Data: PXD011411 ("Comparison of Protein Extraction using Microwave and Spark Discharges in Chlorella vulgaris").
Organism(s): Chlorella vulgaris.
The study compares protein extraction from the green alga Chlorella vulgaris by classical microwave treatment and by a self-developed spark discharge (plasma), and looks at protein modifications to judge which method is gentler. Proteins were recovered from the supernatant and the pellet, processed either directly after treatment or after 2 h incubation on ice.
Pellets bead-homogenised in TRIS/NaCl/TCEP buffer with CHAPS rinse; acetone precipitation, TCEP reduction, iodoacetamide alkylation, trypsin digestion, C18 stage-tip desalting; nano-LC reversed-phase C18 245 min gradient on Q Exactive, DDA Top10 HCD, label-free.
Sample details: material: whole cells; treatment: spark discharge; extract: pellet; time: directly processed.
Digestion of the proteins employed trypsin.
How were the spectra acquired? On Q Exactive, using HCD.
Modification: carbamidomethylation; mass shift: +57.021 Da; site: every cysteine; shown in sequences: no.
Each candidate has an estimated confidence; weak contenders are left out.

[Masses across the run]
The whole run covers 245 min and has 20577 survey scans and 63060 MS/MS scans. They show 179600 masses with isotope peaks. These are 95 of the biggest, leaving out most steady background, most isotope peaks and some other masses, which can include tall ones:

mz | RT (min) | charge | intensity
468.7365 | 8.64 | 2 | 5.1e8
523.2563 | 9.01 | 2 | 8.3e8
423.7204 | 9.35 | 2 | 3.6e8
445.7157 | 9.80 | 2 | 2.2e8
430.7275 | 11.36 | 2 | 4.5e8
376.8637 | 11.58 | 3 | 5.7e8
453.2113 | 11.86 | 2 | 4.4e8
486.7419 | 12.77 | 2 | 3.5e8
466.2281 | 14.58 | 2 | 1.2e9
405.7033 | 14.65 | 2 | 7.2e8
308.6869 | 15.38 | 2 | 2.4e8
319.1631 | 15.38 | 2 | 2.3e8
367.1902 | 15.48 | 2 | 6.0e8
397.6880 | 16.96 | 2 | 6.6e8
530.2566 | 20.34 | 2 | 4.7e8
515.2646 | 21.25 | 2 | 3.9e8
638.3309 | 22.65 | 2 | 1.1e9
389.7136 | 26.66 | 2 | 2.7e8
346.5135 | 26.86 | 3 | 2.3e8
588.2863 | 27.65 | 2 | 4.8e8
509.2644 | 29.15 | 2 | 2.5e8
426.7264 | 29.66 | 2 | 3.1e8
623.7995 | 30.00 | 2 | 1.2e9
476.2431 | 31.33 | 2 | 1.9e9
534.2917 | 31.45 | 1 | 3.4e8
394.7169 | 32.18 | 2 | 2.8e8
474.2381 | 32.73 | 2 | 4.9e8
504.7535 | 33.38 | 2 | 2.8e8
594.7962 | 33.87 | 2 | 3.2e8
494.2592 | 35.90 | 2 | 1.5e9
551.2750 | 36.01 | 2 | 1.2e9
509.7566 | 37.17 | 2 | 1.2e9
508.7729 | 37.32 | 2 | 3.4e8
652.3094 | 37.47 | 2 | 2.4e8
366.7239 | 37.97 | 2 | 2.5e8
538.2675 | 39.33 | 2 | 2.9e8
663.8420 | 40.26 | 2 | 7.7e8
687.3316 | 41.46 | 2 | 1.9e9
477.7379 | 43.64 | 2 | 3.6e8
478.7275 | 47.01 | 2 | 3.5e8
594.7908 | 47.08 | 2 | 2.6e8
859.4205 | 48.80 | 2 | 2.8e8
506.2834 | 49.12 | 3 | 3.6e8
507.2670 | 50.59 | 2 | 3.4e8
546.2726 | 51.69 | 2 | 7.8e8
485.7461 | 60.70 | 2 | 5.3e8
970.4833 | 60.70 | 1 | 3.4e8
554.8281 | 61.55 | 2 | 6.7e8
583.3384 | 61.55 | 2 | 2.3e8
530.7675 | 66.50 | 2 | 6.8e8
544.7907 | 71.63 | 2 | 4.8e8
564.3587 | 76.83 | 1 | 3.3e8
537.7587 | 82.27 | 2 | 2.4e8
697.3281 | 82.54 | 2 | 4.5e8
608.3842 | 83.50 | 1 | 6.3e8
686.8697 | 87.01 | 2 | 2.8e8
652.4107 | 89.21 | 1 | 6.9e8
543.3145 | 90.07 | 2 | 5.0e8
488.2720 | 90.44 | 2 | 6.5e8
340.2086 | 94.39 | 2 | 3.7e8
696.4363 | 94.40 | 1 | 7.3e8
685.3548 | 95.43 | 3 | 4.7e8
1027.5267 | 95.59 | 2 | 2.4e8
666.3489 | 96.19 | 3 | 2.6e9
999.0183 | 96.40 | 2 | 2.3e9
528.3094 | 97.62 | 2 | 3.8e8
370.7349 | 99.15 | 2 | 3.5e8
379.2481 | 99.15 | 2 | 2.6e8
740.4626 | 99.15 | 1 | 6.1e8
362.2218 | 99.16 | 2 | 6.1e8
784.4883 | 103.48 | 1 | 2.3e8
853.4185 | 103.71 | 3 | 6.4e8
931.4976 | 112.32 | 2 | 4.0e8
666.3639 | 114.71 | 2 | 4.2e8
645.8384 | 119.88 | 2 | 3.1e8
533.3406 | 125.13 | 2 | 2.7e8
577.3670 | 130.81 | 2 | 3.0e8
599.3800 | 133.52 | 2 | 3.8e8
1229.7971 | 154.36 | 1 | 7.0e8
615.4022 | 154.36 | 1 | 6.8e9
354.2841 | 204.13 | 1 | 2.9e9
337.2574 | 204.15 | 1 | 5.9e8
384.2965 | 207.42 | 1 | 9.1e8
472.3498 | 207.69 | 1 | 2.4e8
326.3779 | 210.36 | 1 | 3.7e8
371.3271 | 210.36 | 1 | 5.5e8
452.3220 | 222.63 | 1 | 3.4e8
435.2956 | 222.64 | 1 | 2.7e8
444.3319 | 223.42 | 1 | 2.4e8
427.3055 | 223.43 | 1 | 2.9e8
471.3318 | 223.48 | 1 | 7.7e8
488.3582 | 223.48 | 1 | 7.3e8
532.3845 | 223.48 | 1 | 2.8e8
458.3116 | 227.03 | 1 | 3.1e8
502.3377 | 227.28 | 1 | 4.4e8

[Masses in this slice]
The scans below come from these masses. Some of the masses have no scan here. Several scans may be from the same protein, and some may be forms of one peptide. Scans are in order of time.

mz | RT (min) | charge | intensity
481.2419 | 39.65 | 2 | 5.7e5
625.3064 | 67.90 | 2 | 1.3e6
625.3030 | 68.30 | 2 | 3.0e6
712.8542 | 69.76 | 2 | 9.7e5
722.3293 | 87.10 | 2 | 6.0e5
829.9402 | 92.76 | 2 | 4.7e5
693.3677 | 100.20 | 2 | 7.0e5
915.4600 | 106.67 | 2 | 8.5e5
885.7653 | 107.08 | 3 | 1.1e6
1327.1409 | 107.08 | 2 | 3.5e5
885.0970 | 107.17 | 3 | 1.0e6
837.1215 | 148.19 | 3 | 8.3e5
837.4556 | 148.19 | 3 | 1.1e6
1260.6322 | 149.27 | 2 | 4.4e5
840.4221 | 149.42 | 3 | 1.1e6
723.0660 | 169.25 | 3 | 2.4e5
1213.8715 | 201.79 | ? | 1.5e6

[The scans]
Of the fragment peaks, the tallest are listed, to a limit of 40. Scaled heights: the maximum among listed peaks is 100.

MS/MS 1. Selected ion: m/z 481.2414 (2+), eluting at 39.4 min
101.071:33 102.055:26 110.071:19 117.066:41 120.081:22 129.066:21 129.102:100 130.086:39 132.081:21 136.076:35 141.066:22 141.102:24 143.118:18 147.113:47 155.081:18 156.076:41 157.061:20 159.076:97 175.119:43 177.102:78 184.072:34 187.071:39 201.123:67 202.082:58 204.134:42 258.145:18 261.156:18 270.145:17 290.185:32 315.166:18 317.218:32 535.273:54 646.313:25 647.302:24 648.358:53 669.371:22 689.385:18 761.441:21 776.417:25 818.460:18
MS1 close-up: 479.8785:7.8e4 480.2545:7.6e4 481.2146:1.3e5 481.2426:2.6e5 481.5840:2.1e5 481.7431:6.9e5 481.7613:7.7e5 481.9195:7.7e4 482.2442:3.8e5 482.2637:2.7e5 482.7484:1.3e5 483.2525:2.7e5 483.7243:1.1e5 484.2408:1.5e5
Peak assignments:
y1: 175.119
a2: 201.123
a3: 258.145
y7-CH4SO: 669.371
Possible identities:
1. DLGPSVAM[Oxidation]R [20%]
2. KADPSATDR picked at isotope +1 [5%]
More than one peptide fits the precursor and some of the fragments.
From: Maltase (D9Q98_008163, A0A9D4TG68), if the peptide is right

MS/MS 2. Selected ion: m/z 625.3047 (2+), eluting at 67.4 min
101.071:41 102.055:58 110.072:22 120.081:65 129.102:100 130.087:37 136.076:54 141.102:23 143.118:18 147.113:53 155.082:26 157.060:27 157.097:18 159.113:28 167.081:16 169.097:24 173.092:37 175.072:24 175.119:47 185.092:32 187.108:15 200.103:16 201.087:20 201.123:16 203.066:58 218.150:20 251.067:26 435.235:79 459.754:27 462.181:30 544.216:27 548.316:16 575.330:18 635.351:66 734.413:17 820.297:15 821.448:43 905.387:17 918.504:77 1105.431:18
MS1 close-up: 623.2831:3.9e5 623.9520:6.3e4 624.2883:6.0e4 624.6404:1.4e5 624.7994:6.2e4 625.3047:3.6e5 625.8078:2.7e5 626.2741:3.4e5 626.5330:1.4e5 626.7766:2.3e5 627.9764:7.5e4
Peak assignments:
E immonium: 102.055
Y immonium: 136.076
a2: 175.072
y1: 175.119
b2: 203.066
y3: 435.235
y8++: 459.754
y4: 548.316
y5: 635.351
y6: 734.413
y7: 821.448
y8: 918.504
Possible identities:
1. SDEPSVSIPYR [99%]
From: AAA+ ATPase domain-containing protein (D9Q98_010527, A0A9D4TQK9)

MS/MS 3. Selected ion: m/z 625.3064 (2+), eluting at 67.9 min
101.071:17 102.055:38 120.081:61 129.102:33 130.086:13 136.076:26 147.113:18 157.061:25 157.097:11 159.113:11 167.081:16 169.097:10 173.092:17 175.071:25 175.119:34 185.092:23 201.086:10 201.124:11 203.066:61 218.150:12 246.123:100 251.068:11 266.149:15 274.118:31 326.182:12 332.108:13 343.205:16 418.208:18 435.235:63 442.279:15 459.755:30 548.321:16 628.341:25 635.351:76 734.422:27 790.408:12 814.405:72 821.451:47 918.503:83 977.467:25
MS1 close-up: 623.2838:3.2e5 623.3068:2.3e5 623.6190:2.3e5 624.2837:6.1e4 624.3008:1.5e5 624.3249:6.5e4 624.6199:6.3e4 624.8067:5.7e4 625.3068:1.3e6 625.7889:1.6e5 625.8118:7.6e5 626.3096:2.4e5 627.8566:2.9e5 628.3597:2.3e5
Same precursor as scan 2. Shared peaks include scan 2's y1, y3, y4, y5, y6, y7, y8 and y8++.
Peak assignments:
E immonium: 102.055
Y immonium: 136.076
int PS-CO: 157.097
int PS-H2O: 167.081
a2: 175.071
y1: 175.119
int PS: 185.092
int SI: 201.124
b2: 203.066
b3: 332.108
y3-NH3: 418.208
y3: 435.235
y8++: 459.755
y4: 548.321
y5: 635.351
y6: 734.422
y7: 821.451
y8: 918.503
Possible identities:
1. SDEPSVSIPYR [99%]
From: AAA+ ATPase domain-containing protein (D9Q98_010527, A0A9D4TQK9)

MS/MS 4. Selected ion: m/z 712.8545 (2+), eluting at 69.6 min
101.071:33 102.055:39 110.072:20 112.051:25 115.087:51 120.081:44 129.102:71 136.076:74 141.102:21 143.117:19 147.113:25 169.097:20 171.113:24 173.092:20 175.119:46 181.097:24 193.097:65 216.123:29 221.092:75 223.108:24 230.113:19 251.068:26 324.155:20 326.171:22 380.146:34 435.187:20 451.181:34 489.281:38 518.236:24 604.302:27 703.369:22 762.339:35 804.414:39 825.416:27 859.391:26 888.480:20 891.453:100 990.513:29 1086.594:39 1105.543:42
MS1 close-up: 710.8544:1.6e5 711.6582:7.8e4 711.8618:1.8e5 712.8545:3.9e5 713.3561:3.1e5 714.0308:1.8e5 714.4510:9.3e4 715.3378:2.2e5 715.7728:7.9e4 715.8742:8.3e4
Peak assignments:
Y immonium: 136.076
int AT: 173.092
y1: 175.119
a2: 193.097
b2: 221.092
b4: 435.187
y5: 489.281
y6: 604.302
y7: 703.369
y8: 804.414
y9: 891.453
y10: 990.513
y11: 1105.543
Possible identities:
1. GYVDVSTVDAATAR [99%]
From: Uncharacterized protein (D9Q98_010199, A0A9D4TMY2)

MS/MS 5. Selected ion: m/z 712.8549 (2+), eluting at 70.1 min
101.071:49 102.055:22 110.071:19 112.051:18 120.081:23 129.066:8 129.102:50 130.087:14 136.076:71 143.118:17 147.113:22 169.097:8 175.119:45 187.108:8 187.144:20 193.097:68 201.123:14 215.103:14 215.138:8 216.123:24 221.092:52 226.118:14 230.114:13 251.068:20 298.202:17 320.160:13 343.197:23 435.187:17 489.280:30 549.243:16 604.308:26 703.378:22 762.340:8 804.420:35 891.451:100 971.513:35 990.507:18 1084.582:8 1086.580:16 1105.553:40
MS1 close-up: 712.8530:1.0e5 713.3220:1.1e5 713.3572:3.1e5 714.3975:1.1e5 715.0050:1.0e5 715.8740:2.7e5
The same precursor as scan 4. Shared peaks include scan 4's b4, y1, y5, y6, y7, y8, y9 and y11.
Peak assignments:
Y immonium: 136.076
int VS-H2O: 169.097
y1: 175.119
int VS: 187.108
a2: 193.097
int TV: 201.123
int VD: 215.103
b2: 221.092
b3: 320.160
b4: 435.187
y5: 489.280
y6: 604.308
y7: 703.378
y8: 804.420
y9: 891.451
y11: 1105.553
Possible identities:
1. GYVDVSTVDAATAR [99%]
From: Uncharacterized protein (D9Q98_010199, A0A9D4TMY2)

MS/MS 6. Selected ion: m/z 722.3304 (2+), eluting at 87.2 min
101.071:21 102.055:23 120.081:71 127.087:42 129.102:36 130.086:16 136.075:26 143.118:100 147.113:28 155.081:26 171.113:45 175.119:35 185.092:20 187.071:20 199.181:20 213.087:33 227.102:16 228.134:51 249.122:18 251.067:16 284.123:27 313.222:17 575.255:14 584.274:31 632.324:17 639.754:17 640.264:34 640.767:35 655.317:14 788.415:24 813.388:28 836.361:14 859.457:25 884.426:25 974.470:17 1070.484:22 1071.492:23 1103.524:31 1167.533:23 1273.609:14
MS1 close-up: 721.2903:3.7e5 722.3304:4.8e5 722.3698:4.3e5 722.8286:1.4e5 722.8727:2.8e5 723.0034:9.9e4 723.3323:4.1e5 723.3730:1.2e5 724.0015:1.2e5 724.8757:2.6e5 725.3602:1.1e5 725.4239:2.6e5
Peak assignments:
E immonium: 102.055
F immonium: 120.081
y1: 175.119
a2: 249.122
int EPG: 284.123
y11++: 584.274
y5: 655.317
y7: 813.388
y8: 884.426
y10: 1070.484
y10 isotope: 1071.492
y11: 1167.533
Possible identities:
1. FEPGEAGTGFEFR [99%]
From: Elongation factor G, mitochondrial (D9Q98_005409, A0A9D4TM13)
Another precursor seems to contribute: GIGLEDAGVQLDEK (2+, m/z 722.37): y1 147.113, b2 171.113, b3 228.134, y5 632.324, y7 788.415, y9 974.470, y10 1103.524

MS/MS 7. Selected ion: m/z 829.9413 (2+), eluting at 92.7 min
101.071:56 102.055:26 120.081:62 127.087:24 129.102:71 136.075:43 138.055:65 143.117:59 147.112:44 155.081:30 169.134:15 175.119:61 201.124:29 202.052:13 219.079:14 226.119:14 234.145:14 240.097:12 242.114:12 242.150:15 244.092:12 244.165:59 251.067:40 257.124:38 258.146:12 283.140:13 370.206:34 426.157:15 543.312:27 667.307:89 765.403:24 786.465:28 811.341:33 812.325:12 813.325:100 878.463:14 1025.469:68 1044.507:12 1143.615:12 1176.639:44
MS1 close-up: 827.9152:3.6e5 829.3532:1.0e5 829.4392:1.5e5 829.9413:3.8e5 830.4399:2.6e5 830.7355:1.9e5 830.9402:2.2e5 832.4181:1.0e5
Peak assignments:
Q immonium: 101.071
F immonium: 120.081
a2: 127.087
b2: 155.081
y1: 175.119
b3: 226.119
b7: 667.307
y7: 765.403
y8: 878.463
y11: 1176.639
Possible identities:
1. GPAQQGQLIFLTGGDR picked at isotope +1 [70%]
From: Uncharacterized protein (D9Q98_010199, A0A9D4TMY2), if the peptide is right

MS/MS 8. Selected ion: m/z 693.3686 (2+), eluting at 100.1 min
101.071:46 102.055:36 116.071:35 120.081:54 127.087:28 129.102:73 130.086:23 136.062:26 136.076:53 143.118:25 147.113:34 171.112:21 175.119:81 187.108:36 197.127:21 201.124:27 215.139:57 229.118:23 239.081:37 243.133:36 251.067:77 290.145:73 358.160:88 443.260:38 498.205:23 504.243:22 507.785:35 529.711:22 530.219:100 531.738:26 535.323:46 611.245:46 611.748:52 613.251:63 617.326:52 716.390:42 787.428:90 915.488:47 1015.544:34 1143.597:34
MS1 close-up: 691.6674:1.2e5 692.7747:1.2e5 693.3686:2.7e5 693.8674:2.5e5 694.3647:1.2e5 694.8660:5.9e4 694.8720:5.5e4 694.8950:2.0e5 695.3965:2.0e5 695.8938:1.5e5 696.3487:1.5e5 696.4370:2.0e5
Peak assignments:
Q immonium: 101.071
E immonium: 102.055
y1: 175.119
a2: 215.139
b2: 243.133
y2: 290.145
b3: 358.160
y4: 504.243
y5: 617.326
y6: 716.390
y7: 787.428
y8: 915.488
y10: 1143.597
Possible identities:
1. LEDLQAVLVDDR [99%]
From: Cytochrome P450 (D9Q98_007120, A0A9D4TJI8)

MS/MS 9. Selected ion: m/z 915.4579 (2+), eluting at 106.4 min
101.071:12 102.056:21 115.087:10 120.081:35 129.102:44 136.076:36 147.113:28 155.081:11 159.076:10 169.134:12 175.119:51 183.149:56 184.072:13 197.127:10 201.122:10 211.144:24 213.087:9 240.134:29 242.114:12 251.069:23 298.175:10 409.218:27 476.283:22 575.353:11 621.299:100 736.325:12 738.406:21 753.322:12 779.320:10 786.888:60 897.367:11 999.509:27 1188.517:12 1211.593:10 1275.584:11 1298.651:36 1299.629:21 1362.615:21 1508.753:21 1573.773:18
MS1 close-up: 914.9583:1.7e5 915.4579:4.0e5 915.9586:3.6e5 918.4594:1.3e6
Peak assignments:
E immonium: 102.056
F immonium: 120.081
Y immonium: 136.076
b2: 159.076
y1: 175.119
b3-H2O: 240.134
int PLS: 298.175
y4: 476.283
y5: 575.353
y6: 738.406
y13++: 786.888
y8: 999.509
y10: 1275.584
y11: 1362.615
Possible identities:
1. ASVPLSEM[Oxidation]FNYVSTLR [99%]
From: Elongation factor G, mitochondrial (D9Q98_005409, A0A9D4TM13)

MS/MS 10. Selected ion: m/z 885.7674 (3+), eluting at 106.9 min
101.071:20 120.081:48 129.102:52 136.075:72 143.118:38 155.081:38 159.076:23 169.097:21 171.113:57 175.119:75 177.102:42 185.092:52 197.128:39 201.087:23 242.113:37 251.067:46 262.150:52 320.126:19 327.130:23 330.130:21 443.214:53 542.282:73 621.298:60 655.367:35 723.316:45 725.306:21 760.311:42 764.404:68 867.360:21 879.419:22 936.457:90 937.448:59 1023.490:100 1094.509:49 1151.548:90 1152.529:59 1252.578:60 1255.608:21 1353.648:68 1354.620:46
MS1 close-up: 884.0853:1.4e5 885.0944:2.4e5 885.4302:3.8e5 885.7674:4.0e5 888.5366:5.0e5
Peak assignments:
Q immonium: 101.071
F immonium: 120.081
Y immonium: 136.075
a2: 143.118
int GP: 155.081
int TG: 159.076
b2: 171.113
y1: 175.119
int AE: 201.087
y2: 262.150
int GDF: 320.126
int PDN: 327.130
int AEE: 330.130
int AEEL: 443.214
b5: 542.282
b6: 655.367
y6: 764.404
y7: 879.419
y8: 936.457
y9: 1023.490
y10: 1094.509
y11: 1151.548
y12: 1252.578
y13: 1353.648
Possible identities:
1. VAEELIYGPDNVTTGASGDFQQVSR picked at isotope +2 [98%]
From: AAA+ ATPase domain-containing protein (D9Q98_010527, A0A9D4TQK9)

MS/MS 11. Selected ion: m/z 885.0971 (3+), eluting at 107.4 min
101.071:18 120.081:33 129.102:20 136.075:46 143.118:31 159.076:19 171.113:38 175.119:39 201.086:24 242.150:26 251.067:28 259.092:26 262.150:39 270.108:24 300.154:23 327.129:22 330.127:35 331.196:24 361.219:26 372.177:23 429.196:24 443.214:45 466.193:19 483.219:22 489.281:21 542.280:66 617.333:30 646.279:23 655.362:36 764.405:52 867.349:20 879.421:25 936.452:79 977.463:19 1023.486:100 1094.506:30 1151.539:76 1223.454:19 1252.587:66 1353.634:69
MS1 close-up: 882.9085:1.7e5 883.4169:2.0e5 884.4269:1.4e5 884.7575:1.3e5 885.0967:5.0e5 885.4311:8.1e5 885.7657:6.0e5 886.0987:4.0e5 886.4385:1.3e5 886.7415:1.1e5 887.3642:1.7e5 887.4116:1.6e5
Peak assignments:
Q immonium: 101.071
F immonium: 120.081
Y immonium: 136.075
a2: 143.118
int TG: 159.076
b2: 171.113
y1: 175.119
int AE: 201.086
int EE: 259.092
y2: 262.150
int GPD: 270.108
b3: 300.154
int PDN: 327.129
int AEE: 330.127
y3: 361.219
int EEL: 372.177
b4: 429.196
int AEEL: 443.214
y4: 489.281
b5: 542.280
y5: 617.333
b6: 655.362
y6: 764.405
y7: 879.421
y8: 936.452
y9: 1023.486
y10: 1094.506
y11: 1151.539
y12: 1252.587
y13: 1353.634
Possible identities:
1. VAEELIYGPDNVTTGASGDFQQVSR [99%]
From: AAA+ ATPase domain-containing protein (D9Q98_010527, A0A9D4TQK9)

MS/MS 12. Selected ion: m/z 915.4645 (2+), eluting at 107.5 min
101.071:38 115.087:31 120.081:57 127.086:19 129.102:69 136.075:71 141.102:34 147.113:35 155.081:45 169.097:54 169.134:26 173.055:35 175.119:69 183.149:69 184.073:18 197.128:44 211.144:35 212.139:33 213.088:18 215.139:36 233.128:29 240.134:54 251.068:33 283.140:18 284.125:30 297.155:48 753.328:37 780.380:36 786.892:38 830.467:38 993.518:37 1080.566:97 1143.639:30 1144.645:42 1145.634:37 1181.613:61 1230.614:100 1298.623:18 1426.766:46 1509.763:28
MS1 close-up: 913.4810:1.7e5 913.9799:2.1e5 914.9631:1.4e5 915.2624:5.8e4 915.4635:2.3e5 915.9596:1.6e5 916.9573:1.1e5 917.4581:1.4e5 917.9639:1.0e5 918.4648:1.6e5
Peak assignments:
F immonium: 120.081
Y immonium: 136.075
y1: 175.119
b3-H2O: 240.134
y13++: 786.892
Possible identities:
1. ASVPLSEM[Oxidation]FNYVSTLR [60%]
2. AIAGGWQAHYLAMRER [15%]
More than one peptide fits the precursor and some of the fragments.
From: Elongation factor G, mitochondrial (D9Q98_005409, A0A9D4TM13), if the peptide is right

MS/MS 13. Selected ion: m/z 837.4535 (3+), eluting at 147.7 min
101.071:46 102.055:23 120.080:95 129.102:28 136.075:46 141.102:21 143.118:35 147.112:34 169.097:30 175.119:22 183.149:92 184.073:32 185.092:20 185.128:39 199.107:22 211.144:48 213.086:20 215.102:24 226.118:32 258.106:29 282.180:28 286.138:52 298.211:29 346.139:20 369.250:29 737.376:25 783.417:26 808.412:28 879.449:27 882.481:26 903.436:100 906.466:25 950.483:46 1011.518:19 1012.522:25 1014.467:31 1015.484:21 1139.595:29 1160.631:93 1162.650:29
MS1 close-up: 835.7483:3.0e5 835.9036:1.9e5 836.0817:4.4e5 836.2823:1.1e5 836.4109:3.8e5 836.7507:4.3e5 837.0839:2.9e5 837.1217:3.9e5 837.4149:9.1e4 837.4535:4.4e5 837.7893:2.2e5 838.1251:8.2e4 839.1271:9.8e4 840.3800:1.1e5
Peak assignments:
Q immonium: 101.071
E immonium: 102.055
y1-H2O: 129.102
Y immonium: 136.075
y1: 147.112
b2: 185.128
int PLA: 282.180
int LGD: 286.138
b3: 298.211
b4: 369.250
y6: 737.376
b8: 783.417
y7: 808.412
y8: 879.449
b9: 882.481
y9: 950.483
b10: 1011.518
b10 isotope: 1012.522
b11: 1139.595
y11: 1160.631
Possible identities:
1. LALALGDEVEQPLPLAAAANELYK picked at isotope +1 [95%]
From: Uncharacterized protein (D9Q98_010199, A0A9D4TMY2)

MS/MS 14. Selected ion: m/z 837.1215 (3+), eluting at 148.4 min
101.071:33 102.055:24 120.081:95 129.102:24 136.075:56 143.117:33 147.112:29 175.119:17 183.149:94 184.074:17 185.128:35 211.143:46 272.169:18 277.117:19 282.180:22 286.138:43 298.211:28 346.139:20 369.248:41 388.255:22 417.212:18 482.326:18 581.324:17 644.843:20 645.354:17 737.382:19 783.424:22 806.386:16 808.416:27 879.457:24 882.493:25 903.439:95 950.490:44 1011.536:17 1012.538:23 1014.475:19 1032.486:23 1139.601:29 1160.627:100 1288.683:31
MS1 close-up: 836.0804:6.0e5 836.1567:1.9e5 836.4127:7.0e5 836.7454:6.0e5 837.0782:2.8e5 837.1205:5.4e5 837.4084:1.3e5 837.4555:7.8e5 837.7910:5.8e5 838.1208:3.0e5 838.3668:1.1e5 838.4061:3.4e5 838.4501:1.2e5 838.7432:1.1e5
Peak assignments:
Q immonium: 101.071
E immonium: 102.055
y1-H2O: 129.102
Y immonium: 136.075
y1: 147.112
b2: 185.128
int PLA: 282.180
b3: 298.211
b4: 369.248
b5: 482.326
y6: 737.382
b8: 783.424
y7: 808.416
y8: 879.457
b9: 882.493
y9: 950.490
b10: 1011.536
b11: 1139.601
y11: 1160.627
Possible identities:
1. LALALGDEVEQPLPLAAAANELYK [99%]
From: Uncharacterized protein (D9Q98_010199, A0A9D4TMY2)
Another precursor seems to contribute: VDAVTGEIAGVFESVQPSDTDLGAK (3+, m/z 835.75): b3 286.138, y4 388.255, y8 806.386, y9 903.439

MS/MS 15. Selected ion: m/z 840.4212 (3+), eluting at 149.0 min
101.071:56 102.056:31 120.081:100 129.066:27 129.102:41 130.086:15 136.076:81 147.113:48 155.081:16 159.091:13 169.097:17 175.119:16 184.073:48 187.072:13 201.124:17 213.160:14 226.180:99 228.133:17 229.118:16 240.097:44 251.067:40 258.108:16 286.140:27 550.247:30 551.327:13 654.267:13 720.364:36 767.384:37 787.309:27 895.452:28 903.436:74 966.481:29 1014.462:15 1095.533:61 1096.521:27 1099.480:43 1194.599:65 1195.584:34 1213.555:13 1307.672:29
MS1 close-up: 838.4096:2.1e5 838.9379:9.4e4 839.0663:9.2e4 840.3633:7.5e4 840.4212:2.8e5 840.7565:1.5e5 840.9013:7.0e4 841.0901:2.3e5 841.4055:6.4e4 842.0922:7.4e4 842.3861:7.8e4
Peak assignments:
Q immonium: 101.071
a1: 102.056
y1-H2O: 129.102
y1-NH3: 130.086
Y immonium: 136.076
y1: 147.113
int GE: 187.072
int ID-CO: 201.124
int LV: 213.160
int ID: 229.118
b2-H2O: 240.097
b2: 258.108
int IDG: 286.140
y4: 551.327
b6-H2O: 654.267
y6: 767.384
b7: 787.309
y7: 895.452
y8: 966.481
y9: 1095.533
b10: 1099.480
y10: 1194.599
y21++: 1195.584
y11: 1307.672
Possible identities:
1. EQIDGEDLQALLVEAQSEQYLK [99%]
From: AAA+ ATPase domain-containing protein (D9Q98_010527, A0A9D4TQK9)

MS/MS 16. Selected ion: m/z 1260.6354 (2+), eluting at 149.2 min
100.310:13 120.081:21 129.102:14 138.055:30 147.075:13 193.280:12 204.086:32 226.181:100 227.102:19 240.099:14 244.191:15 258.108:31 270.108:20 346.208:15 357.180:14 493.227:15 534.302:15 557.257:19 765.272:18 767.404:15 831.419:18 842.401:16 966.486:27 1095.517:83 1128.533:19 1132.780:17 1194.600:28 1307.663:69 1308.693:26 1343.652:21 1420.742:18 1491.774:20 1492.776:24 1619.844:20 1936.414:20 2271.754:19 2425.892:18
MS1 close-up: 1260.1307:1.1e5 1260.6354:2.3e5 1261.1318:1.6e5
Peak assignments:
y1-H2O: 129.102
b2-H2O: 240.099
b2: 258.108
y4-NH3: 534.302
y6: 767.404
y8: 966.486
y9: 1095.517
y10: 1194.600
y11: 1307.663
y12: 1420.742
y13: 1491.774
y13 isotope: 1492.776
y14: 1619.844
Possible identities:
1. EQIDGEDLQALLVEAQSEQYLK picked at isotope +1 [90%]
From: AAA+ ATPase domain-containing protein (D9Q98_010527, A0A9D4TQK9)

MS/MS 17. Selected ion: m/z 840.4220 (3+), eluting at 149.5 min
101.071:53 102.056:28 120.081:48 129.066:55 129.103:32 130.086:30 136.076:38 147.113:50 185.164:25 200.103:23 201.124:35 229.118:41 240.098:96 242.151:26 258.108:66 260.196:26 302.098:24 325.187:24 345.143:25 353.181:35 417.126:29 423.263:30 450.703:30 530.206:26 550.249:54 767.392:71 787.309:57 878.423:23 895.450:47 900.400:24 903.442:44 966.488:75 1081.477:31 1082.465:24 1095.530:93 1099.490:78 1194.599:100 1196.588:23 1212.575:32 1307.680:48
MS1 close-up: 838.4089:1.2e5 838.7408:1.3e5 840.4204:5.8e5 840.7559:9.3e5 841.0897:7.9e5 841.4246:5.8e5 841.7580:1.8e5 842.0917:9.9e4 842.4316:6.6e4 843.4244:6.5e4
Same precursor as scan 15. Shared peaks include that scan's b10, y1, y6, y7, y8, y9, y10 and y11.
Peak assignments:
Q immonium: 101.071
a1: 102.056
y1-H2O: 129.103
y1-NH3: 130.086
Y immonium: 136.076
y1: 147.113
int QA: 200.103
int ID-CO: 201.124
int ID: 229.118
b2-H2O: 240.098
int QI: 242.151
b2: 258.108
y2: 260.196
int DGE: 302.098
int QSE: 345.143
b3-H2O: 353.181
int DGED: 417.126
y3: 423.263
y6: 767.392
b7: 787.309
y7-NH3: 878.423
y7: 895.450
b8: 900.400
y8: 966.488
b10-H2O: 1081.477
b10-NH3: 1082.465
y9: 1095.530
b10: 1099.490
y10: 1194.599
b11: 1212.575
y11: 1307.680
Possible identities:
1. EQIDGEDLQALLVEAQSEQYLK [99%]
From: AAA+ ATPase domain-containing protein (D9Q98_010527, A0A9D4TQK9)

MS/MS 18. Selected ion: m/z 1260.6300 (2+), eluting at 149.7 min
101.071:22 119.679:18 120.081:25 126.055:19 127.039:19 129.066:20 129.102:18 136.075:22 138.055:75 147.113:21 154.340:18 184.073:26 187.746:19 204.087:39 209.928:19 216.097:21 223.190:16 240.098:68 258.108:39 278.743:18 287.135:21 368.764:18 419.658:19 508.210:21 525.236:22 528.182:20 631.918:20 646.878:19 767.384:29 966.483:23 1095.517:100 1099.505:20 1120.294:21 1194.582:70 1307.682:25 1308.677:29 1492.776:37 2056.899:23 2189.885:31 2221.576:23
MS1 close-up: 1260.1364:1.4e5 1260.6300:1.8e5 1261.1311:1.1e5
Peak assignments:
Q immonium: 101.071
y1-H2O: 129.102
Y immonium: 136.075
y1: 147.113
b2-H2O: 240.098
b2: 258.108
int AQS: 287.135
b5-H2O: 525.236
y6: 767.384
y8: 966.483
y9: 1095.517
b10: 1099.505
y10: 1194.582
y11: 1307.682
y11 isotope: 1308.677
Possible identities:
1. EQIDGEDLQALLVEAQSEQYLK picked at isotope +1 [90%]
From: AAA+ ATPase domain-containing protein (D9Q98_010527, A0A9D4TQK9)

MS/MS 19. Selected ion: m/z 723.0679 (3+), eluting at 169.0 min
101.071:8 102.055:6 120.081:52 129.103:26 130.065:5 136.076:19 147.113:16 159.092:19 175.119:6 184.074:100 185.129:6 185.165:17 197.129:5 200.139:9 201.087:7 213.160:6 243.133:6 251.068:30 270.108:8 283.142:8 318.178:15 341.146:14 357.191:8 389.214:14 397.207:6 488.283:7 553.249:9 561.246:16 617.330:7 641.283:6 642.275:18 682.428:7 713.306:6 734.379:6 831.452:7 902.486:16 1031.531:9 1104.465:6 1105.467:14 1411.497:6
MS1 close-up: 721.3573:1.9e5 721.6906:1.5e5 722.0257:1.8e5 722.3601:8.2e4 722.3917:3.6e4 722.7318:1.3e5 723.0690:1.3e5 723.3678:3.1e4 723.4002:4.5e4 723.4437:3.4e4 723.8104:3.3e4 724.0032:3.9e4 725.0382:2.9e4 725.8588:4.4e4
Peak assignments:
E immonium: 102.055
y1-H2O: 129.103
y1: 147.113
W immonium: 159.092
a2: 185.165
b2: 213.160
int PGD: 270.108
y3: 318.178
int PGDA: 341.146
y7-NH3++: 357.191
y4: 389.214
y5: 488.283
y6: 617.330
b6: 682.428
y15-NH3++: 734.379
y8: 831.452
y9: 902.486
y10: 1031.531
Possible identities:
1. VLGWLLPGDALEATLEVAGNK picked at isotope +1 [99%]
From: Maltase (D9Q98_008163, A0A9D4TG68)

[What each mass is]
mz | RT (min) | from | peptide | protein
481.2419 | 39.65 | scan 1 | DLGPSVAM[Oxidation]R (only a guess) | Maltase (A0A9D4TG68), if the peptide is right
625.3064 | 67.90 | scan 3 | SDEPSVSIPYR | AAA+ ATPase domain-containing protein (A0A9D4TQK9)
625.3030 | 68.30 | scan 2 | SDEPSVSIPYR | AAA+ ATPase domain-containing protein (A0A9D4TQK9)
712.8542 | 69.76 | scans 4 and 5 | GYVDVSTVDAATAR | Uncharacterized protein (A0A9D4TMY2)
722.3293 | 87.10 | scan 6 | FEPGEAGTGFEFR | Elongation factor G, mitochondrial (A0A9D4TM13)
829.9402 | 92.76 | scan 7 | GPAQQGQLIFLTGGDR picked at isotope +1 (uncertain) | Uncharacterized protein (A0A9D4TMY2), if the peptide is right
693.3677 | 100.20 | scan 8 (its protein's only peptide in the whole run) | LEDLQAVLVDDR | Cytochrome P450 (A0A9D4TJI8) (rests on one peptide)
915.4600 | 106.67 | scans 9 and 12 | ASVPLSEM[Oxidation]FNYVSTLR | Elongation factor G, mitochondrial (A0A9D4TM13)
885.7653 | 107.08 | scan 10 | VAEELIYGPDNVTTGASGDFQQVSR picked at isotope +2 | AAA+ ATPase domain-containing protein (A0A9D4TQK9)
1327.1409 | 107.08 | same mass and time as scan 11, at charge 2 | VAEELIYGPDNVTTGASGDFQQVSR | AAA+ ATPase domain-containing protein (A0A9D4TQK9)
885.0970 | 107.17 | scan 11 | VAEELIYGPDNVTTGASGDFQQVSR | AAA+ ATPase domain-containing protein (A0A9D4TQK9)
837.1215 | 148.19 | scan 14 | LALALGDEVEQPLPLAAAANELYK | Uncharacterized protein (A0A9D4TMY2)
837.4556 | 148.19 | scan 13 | LALALGDEVEQPLPLAAAANELYK picked at isotope +1 | Uncharacterized protein (A0A9D4TMY2)
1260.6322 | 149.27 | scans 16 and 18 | EQIDGEDLQALLVEAQSEQYLK picked at isotope +1 | AAA+ ATPase domain-containing protein (A0A9D4TQK9)
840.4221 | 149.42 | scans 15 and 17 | EQIDGEDLQALLVEAQSEQYLK | AAA+ ATPase domain-containing protein (A0A9D4TQK9)
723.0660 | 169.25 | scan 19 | VLGWLLPGDALEATLEVAGNK picked at isotope +1 | Maltase (A0A9D4TG68)
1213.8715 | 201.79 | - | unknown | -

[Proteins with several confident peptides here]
- Scans 2, 3, 10, 11, 15, 16, 17 and 18: 3 peptides of AAA+ ATPase domain-containing protein (D9Q98_010527, A0A9D4TQK9). These scans cover residues 565-589 and 673-705 of its 708 residues.
- Scans 4, 5, 13 and 14: 2 peptides of Uncharacterized protein (D9Q98_010199, A0A9D4TMY2). These scans cover residues 134-147 and 287-310 of its 332 residues. Scan 7 may belong here too.
- Scans 6 and 9: 2 peptides of Elongation factor G, mitochondrial (D9Q98_005409, A0A9D4TM13). These scans cover residues 584-596 and 716-731 of its 768 residues. Scan 12 may belong here too.